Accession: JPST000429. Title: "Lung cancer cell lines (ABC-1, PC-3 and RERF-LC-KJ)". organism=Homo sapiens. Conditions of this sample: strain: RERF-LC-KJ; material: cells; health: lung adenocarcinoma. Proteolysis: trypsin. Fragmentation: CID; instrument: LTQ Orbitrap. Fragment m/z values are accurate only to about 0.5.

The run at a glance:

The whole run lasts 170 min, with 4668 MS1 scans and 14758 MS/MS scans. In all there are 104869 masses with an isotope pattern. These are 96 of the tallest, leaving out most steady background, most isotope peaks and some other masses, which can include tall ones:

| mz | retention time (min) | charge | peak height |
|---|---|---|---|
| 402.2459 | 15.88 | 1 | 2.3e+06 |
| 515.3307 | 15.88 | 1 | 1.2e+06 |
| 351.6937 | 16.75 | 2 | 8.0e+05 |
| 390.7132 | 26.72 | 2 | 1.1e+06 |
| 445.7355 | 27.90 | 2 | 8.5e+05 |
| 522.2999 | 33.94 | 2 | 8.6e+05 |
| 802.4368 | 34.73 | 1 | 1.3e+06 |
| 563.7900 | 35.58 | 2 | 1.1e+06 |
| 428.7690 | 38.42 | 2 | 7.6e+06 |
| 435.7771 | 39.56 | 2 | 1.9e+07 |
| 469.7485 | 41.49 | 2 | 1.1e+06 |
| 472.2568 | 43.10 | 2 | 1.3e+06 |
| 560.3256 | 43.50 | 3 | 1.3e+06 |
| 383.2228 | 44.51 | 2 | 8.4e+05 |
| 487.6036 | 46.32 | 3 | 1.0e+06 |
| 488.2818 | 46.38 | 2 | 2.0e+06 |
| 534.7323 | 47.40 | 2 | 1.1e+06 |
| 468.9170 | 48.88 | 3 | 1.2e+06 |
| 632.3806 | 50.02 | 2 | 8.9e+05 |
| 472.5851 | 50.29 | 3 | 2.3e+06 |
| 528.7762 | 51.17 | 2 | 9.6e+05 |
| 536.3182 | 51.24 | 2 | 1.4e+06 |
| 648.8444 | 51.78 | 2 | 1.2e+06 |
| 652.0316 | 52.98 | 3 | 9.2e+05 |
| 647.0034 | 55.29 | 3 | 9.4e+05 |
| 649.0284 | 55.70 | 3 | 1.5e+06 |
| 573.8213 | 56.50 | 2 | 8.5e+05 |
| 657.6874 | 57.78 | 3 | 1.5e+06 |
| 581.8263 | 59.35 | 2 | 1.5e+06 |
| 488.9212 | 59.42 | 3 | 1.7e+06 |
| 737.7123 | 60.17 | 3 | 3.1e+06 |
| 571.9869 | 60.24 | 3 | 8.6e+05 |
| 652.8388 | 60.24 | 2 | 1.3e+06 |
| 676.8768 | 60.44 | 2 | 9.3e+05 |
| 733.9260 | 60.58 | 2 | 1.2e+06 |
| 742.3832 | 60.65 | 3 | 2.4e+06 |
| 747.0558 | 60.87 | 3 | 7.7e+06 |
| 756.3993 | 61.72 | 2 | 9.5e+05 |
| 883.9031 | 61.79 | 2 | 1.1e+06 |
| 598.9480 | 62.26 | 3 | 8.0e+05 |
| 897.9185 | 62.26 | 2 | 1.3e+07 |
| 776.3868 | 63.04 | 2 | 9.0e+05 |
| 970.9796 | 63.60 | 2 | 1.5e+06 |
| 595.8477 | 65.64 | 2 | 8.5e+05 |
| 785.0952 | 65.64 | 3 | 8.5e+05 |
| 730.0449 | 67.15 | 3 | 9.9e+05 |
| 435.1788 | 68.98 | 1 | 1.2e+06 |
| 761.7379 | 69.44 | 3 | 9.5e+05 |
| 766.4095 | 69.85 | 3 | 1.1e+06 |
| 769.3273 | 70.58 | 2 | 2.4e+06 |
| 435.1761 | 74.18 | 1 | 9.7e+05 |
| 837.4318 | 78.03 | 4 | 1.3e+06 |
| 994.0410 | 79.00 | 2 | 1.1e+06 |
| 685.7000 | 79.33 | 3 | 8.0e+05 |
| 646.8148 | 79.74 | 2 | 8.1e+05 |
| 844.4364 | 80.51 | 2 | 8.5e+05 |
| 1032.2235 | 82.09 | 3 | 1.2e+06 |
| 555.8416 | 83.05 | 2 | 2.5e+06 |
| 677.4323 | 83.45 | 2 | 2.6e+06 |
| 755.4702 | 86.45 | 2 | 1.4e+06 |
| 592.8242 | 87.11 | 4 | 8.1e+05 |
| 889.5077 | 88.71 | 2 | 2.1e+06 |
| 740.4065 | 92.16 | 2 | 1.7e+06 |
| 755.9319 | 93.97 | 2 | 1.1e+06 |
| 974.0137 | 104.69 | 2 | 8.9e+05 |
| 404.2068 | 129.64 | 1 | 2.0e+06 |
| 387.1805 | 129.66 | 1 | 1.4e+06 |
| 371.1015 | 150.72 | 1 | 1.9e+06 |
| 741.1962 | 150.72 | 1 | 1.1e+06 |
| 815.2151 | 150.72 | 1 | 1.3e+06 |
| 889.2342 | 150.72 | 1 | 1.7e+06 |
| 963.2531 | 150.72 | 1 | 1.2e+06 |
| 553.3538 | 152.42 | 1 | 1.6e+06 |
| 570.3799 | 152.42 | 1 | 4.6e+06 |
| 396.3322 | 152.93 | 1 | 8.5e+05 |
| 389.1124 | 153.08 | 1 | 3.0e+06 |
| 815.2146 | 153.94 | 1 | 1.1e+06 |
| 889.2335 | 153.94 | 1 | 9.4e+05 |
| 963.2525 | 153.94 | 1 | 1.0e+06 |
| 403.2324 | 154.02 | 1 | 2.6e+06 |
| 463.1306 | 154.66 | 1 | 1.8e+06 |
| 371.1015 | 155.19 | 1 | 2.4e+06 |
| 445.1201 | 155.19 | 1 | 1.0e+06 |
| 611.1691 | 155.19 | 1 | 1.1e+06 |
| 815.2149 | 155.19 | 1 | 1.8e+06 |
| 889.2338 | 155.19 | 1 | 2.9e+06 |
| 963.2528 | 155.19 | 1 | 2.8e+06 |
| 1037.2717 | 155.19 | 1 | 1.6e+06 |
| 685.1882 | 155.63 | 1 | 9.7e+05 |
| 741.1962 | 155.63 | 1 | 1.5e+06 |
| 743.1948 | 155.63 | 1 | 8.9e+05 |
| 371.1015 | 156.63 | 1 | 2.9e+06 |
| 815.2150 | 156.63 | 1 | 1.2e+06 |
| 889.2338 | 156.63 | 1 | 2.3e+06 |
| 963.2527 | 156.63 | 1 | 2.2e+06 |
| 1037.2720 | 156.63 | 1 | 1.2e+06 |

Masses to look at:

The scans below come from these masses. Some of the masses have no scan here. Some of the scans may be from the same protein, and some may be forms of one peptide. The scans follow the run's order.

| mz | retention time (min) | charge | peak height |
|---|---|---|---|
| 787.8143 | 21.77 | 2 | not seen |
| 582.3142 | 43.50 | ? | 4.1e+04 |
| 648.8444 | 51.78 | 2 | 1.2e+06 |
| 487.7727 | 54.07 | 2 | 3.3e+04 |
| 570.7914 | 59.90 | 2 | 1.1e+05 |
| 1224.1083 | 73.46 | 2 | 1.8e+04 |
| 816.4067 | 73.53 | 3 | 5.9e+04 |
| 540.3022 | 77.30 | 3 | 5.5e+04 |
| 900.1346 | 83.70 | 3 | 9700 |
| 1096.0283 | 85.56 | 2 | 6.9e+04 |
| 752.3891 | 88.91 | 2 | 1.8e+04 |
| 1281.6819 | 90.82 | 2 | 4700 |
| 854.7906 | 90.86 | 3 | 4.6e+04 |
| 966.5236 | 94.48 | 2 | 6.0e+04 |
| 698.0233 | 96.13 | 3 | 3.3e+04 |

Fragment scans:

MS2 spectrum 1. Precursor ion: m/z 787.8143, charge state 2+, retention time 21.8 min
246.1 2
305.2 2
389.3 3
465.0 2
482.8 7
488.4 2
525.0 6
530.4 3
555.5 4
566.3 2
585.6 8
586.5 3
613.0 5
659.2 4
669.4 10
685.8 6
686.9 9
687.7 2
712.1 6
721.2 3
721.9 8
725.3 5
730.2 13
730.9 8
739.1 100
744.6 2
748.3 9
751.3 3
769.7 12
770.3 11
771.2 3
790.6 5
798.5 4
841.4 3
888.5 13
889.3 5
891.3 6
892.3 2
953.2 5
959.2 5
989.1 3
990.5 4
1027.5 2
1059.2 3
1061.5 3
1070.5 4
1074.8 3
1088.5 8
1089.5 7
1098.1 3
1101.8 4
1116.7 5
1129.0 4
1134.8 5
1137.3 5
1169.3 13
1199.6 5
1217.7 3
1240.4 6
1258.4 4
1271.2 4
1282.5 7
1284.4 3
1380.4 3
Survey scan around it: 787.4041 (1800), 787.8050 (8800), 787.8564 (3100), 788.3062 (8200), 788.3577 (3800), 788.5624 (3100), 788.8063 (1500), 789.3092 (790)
Matches:
- GHYEVTGS(+79.97)DDETGK (confidence 0.50)
- GHYEVTGSDDET(+79.97)GK (confidence 0.30)
- GHYEVT(+79.97)GSDDETGK (confidence 0.05)
Localization is not certain.
Annotation for the first candidate: 305.2 = y(3), 888.5 = y(8), 1088.5 = y(10), 1217.7 = y(11), 790.6 = y(8)-H3PO4, 891.3 = y(9)-H3PO4, 990.5 = y(10)-H3PO4, 1070.5 = y(10)-H2O, 1199.6 = y(11)-H2O, 1282.5 = y(12)-H3PO4, 669.4 = b(6)-H2O, 739.1 = p-H3PO4++, 892.3 = y(9)-H3PO4 13C, 1089.5 = y(10) 13C

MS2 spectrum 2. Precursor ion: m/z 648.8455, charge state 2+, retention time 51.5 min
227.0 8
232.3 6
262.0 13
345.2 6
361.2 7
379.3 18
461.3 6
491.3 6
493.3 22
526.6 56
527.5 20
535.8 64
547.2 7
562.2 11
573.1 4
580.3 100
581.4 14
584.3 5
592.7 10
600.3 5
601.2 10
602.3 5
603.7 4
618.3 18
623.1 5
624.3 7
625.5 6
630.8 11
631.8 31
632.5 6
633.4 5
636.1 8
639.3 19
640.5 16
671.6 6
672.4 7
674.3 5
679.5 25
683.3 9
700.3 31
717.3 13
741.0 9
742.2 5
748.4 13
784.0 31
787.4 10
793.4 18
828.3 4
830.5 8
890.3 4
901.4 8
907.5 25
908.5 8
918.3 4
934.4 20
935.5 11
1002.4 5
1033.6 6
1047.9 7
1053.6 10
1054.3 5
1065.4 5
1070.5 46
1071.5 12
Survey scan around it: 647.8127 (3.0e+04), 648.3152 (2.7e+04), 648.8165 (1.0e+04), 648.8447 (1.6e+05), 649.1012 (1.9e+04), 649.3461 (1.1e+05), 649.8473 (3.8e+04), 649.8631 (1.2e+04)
Matches:
- LLYNNVSNFGR (confidence 0.99)
Annotation: 232.3 = y(2), 379.3 = y(3), 493.3 = y(4), 580.3 = y(5), 679.5 = y(6), 793.4 = y(7), 907.5 = y(8), 1070.5 = y(9), 535.8 = y(9)++, 592.7 = y(10)++, 618.3 = b(5), 717.3 = b(6), 361.2 = y(3)-H2O, 1053.6 = y(9)-NH3, 600.3 = b(5)-H2O, 601.2 = b(5)-NH3, 787.4 = b(7)-NH3, 901.4 = b(8)-NH3, 581.4 = y(5) 13C, 602.3 = b(5)-NH3 13C, 908.5 = y(8) 13C, 1071.5 = y(9) 13C

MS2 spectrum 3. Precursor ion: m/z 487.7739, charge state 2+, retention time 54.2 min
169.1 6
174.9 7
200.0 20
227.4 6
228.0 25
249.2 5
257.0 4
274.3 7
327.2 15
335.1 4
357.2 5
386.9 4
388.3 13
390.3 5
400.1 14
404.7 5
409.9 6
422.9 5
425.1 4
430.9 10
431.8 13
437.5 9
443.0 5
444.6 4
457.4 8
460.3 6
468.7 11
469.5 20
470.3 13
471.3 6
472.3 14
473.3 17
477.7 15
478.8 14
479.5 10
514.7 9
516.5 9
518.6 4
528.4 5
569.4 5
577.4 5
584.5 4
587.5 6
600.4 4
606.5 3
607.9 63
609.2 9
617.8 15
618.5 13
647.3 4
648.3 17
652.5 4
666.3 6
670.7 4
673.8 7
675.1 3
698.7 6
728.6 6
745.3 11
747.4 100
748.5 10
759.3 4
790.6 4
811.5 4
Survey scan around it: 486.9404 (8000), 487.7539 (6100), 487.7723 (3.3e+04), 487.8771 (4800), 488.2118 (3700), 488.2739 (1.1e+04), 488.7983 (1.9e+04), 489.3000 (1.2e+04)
Matches:
- RAEDDLKK (confidence 0.90)
Annotation: 388.3 = y(3), 618.5 = y(5), 747.4 = y(6), 357.2 = b(3), 472.3 = b(4), 600.4 = y(5)-H2O, 811.5 = b(7)-NH3, 748.5 = y(6) 13C

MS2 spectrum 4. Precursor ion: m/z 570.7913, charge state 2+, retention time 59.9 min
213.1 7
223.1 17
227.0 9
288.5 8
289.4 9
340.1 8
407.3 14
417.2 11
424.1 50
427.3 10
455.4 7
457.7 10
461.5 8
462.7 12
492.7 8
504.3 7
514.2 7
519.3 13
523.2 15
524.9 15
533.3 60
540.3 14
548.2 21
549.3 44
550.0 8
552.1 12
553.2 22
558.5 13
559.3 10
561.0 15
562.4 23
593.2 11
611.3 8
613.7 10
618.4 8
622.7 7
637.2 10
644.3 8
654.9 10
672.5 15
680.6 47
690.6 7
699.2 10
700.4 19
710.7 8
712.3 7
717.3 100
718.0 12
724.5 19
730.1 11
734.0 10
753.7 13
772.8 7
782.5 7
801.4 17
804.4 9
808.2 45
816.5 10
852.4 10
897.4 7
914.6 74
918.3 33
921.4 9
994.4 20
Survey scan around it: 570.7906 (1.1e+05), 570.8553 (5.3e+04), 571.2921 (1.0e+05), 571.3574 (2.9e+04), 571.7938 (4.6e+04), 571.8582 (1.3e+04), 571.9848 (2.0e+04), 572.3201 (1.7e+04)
Relative to scan 2, this peptide measures about 156.11 Da lighter. Recurring here: that scan's b(5) and b(6). Shifted by that mass: scan 2's y(3) to 223.1 (y(2) here), y(5) to 424.1 (y(4) here), y(6) to 523.2 (y(5) here), y(7) to 637.2 (y(6) here), y(9) to 914.6 (y(8) here).
Matches:
- LLYNNVSNFG (confidence 0.99)
Annotation: 223.1 = y(2), 424.1 = y(4), 523.2 = y(5), 637.2 = y(6), 914.6 = y(8), 227.0 = b(2), 504.3 = b(4), 618.4 = b(5), 717.3 = b(6), 804.4 = b(7), 918.3 = b(8), 897.4 = y(8)-NH3, 699.2 = b(6)-H2O

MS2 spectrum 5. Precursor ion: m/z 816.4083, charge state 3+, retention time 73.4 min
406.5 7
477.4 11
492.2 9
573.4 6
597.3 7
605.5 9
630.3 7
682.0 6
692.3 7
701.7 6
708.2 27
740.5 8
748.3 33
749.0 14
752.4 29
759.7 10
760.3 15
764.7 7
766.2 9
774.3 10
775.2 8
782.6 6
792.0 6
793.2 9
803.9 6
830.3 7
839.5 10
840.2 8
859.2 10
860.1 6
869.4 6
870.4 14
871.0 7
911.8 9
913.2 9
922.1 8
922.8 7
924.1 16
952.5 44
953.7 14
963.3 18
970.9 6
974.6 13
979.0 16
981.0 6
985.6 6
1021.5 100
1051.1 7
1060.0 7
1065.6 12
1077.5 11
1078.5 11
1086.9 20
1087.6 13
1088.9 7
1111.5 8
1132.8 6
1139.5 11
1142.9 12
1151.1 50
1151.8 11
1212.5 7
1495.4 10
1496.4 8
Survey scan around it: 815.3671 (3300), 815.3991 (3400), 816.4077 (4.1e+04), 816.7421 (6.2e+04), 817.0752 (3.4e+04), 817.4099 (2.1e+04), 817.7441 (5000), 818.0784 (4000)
Matches:
- AVTGYTDPYTGQQISLFQAMQK (confidence 0.99)
Annotation: 605.5 = y(5), 752.4 = y(6), 952.5 = y(8), 1065.6 = y(9), 597.3 = y(10)++, 740.5 = y(13)++, 870.4 = y(15)++, 979.0 = y(17)++, 1060.0 = y(18)++, 1139.5 = y(20)++, 492.2 = b(5), 708.2 = b(7), 748.3 = b(14)++, 792.0 = b(15)++, 922.1 = b(17)++, 1021.5 = b(19)++, 1086.9 = b(20)++, 1151.1 = b(21)++, 1051.1 = y(18)-H2O++, 839.5 = b(16)-H2O++, 913.2 = b(17)-H2O++, 953.7 = y(8) 13C

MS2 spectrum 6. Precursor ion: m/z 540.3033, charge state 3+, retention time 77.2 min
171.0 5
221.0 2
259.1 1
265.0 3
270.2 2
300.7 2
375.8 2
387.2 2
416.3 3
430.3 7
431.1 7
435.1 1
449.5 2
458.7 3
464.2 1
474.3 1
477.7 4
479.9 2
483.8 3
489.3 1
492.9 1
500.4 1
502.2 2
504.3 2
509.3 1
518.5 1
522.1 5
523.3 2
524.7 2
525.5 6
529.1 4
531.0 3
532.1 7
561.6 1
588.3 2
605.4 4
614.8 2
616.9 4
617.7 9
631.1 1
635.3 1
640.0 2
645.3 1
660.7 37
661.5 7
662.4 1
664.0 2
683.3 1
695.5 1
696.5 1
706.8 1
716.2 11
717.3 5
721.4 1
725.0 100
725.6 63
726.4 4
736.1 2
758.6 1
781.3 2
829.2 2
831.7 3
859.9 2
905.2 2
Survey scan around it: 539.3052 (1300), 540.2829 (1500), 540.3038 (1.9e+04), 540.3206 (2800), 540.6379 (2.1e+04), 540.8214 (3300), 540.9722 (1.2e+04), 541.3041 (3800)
Matches:
- VAQFLTVTVDLEQR (confidence 0.35)
Annotation: 531.0 = y(9)++, 725.0 = y(12)++, 716.2 = y(12)-H2O++, 529.1 = b(10)-H2O++, 660.7 = y(5) or b(6)

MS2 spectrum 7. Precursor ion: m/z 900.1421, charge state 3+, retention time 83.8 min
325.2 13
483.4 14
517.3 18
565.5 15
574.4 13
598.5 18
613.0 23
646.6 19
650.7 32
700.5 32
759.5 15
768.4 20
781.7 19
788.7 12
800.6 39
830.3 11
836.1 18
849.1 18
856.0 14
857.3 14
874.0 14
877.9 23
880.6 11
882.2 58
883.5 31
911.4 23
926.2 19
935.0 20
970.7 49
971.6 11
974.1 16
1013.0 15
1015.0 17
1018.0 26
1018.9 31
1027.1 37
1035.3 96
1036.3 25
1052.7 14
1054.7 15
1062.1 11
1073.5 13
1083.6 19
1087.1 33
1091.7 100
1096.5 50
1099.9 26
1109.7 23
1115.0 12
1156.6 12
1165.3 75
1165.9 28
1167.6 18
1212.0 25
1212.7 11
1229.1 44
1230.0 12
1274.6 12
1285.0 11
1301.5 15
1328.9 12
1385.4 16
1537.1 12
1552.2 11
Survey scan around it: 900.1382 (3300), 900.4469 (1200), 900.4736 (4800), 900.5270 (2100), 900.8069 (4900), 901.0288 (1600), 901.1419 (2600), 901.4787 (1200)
Matches:
- QLQFLETQLAQVSQHVSDLEEQK (confidence 0.90)
Annotation: 856.0 = y(15)++, 970.7 = y(17)++, 1035.3 = y(18)++, 1091.7 = y(19)++, 1165.3 = y(20)++, 1229.1 = y(21)++, 517.3 = b(4), 759.5 = b(6), 700.5 = b(12)++, 926.2 = b(16)++, 1027.1 = b(18)++, 830.3 = y(7)-H2O, 1018.0 = b(18)-H2O++, 650.7 = y(11)++ or b(11)++, 1083.6 = b(19)++ or b(9)-H2O

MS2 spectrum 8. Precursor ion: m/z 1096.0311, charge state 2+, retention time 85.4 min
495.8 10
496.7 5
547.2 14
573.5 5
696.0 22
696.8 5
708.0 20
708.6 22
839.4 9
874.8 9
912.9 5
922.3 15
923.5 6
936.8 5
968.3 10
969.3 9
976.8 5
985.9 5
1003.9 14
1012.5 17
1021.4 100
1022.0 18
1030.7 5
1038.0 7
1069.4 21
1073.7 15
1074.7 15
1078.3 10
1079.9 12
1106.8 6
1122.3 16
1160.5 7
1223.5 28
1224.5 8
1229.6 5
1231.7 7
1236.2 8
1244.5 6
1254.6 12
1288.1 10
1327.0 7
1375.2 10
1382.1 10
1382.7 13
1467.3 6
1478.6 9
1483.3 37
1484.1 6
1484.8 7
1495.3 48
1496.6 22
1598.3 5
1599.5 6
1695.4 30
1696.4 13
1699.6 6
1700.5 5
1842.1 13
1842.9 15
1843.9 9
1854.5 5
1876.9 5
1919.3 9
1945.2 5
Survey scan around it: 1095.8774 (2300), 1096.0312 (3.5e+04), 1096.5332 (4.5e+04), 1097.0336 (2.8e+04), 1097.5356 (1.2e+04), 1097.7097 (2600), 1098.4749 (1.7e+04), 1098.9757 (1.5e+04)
Relative to scan 5, the neutral mass is about 256.16 Da lighter. Shared peaks include scan 5's b(7). Moved by the same mass: that scan's y(6) to 495.8 (y(4) here), y(8) to 696.0 (y(6) here).
Matches:
- AVTGYTDPYTGQQISLFQAM (confidence 0.99)
Annotation: 495.8 = y(4), 696.0 = y(6), 1122.3 = y(10), 1223.5 = y(11), 1483.3 = y(13), 1699.6 = y(15), 708.0 = b(7), 968.3 = b(9), 1069.4 = b(10), 1495.3 = b(14), 1695.4 = b(16), 1236.2 = b(12)-H2O, 1224.5 = y(11) 13C, 1696.4 = b(16) 13C, 1700.5 = y(15) 13C

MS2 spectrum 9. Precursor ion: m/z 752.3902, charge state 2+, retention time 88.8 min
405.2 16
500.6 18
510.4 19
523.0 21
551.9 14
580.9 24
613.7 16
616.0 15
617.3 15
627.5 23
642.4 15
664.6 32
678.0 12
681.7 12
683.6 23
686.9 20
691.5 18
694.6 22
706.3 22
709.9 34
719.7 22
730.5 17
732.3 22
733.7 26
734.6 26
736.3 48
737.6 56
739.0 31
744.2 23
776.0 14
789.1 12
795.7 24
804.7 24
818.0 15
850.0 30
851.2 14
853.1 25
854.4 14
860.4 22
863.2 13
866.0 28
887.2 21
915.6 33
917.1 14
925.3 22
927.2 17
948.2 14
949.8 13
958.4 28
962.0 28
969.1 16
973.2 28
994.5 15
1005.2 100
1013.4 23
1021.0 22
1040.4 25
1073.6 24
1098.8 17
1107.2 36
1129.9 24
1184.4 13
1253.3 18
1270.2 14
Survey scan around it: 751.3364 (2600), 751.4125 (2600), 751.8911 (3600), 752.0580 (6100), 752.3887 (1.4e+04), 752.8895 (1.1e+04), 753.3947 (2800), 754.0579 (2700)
Matches:
- MGMFTELAILYSK (confidence 0.35)
Annotation: 510.4 = y(4), 694.6 = y(6), 686.9 = y(12)++, 994.5 = b(9)

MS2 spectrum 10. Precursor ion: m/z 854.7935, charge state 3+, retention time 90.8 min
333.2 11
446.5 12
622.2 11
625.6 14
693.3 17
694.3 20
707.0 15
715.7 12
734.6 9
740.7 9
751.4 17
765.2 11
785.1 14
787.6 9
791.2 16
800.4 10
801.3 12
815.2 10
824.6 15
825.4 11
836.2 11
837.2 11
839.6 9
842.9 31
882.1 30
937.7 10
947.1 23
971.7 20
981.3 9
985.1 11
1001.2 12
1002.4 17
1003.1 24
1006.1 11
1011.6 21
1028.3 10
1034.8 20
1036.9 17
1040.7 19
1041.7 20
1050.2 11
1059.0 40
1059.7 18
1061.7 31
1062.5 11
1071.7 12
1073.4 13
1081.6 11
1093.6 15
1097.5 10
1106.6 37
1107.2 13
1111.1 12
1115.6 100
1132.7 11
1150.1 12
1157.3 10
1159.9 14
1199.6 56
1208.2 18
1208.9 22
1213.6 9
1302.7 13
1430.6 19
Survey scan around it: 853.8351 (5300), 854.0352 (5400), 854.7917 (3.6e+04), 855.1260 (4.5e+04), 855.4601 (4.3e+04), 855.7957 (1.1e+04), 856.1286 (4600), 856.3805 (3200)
Matches:
- SSTQSPLVDSATQQAFQNLLLSVK (confidence 0.90)
Annotation: 333.2 = y(3), 446.5 = y(4), 1061.7 = y(9), 1132.7 = y(10), 824.6 = y(15)++, 882.1 = y(16)++, 1036.9 = y(19)++, 800.4 = b(8), 1002.4 = b(10), 1073.4 = b(11), 1302.7 = b(13), 1430.6 = b(14), 715.7 = b(14)++, 751.4 = b(15)++, 1059.0 = b(20)++, 1115.6 = b(21)++, 1208.9 = b(23)++, 707.0 = b(14)-H2O++, 1050.2 = b(20)-H2O++, 1106.6 = b(21)-H2O++, 1150.1 = b(22)-H2O++, 1199.6 = b(23)-H2O++

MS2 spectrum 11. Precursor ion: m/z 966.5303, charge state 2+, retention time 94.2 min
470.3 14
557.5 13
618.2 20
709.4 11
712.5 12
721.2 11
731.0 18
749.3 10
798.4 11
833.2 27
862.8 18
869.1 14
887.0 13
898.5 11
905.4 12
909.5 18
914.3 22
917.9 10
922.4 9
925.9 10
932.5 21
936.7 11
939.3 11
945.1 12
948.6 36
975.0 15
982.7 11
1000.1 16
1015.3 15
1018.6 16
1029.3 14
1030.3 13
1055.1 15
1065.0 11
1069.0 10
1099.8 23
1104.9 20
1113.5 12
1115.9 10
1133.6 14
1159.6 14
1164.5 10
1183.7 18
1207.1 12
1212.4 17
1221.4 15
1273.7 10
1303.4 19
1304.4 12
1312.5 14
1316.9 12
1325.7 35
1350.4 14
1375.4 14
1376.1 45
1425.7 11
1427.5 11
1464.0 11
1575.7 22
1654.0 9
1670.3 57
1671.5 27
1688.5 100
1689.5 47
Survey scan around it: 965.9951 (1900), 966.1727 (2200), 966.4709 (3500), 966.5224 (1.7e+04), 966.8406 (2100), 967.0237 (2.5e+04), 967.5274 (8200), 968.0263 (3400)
Matches: no reliable match

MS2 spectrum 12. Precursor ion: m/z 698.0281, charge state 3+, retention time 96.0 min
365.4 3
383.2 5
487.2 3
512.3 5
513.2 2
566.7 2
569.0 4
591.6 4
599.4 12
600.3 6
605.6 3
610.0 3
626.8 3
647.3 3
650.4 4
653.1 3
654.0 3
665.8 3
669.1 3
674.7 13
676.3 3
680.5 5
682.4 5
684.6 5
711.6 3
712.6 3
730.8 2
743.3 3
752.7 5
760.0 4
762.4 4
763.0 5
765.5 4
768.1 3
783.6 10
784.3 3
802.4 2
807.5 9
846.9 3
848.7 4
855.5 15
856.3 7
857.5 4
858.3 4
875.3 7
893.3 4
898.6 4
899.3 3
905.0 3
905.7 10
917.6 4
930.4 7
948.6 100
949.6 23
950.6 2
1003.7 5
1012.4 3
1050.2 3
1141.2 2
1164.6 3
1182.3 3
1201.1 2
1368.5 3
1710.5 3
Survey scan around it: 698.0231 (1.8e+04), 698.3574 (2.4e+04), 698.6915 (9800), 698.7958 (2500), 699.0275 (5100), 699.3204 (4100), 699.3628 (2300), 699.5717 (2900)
Matches:
- PVSVWDVLFSSYLSEAHR (confidence 0.99)
Annotation: 512.3 = y(4), 599.4 = y(5), 762.4 = y(13)++, 905.0 = y(15)++, 948.6 = y(16)++, 783.6 = b(7), 765.5 = b(7)-H2O, 855.5 = y(14)++ or b(15)++, 600.3 = y(5) 13C

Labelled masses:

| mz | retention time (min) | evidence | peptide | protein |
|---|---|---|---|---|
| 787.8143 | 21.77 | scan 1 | GHYEVTGS(+79.97)DDETGK (site uncertain) | AHNAK |
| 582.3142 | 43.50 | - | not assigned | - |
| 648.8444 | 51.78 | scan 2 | LLYNNVSNFGR | CLTC |
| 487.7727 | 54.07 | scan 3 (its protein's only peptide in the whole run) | RAEDDLKK | TNNT3 (rests on one peptide) |
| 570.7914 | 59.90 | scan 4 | LLYNNVSNFG | CLTC |
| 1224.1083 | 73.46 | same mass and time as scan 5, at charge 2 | AVTGYTDPYTGQQISLFQAMQK | EPPK1 |
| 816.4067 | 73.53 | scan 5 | AVTGYTDPYTGQQISLFQAMQK | EPPK1 |
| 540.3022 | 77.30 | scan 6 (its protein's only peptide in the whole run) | VAQFLTVTVDLEQR (only a guess) | SMC5, if the peptide is right (rests on one peptide) |
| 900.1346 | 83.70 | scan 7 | QLQFLETQLAQVSQHVSDLEEQK | FYCO1 |
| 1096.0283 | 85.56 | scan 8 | AVTGYTDPYTGQQISLFQAM | EPPK1 |
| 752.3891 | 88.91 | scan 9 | MGMFTELAILYSK (only a guess) | CLTC (or a close relative), if the peptide is right |
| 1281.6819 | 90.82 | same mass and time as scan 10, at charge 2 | SSTQSPLVDSATQQAFQNLLLSVK | EPPK1 |
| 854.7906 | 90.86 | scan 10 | SSTQSPLVDSATQQAFQNLLLSVK | EPPK1 |
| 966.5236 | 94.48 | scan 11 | not assigned | - |
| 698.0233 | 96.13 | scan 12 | PVSVWDVLFSSYLSEAHR | EPPK1 |

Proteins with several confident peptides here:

- Scans 2 and 4: 2 peptides of Clathrin heavy chain 1 (CLTC, Q00610). These scans cover residues 1216-1226 of its 1675 residues. Scan 9 may belong here too.
- Scans 5, 8, 10 and 12: 4 peptides of Epiplakin (EPPK1, P58107). These scans cover residues 687-708, 799-822 and 4788-4805 of its 5088 residues.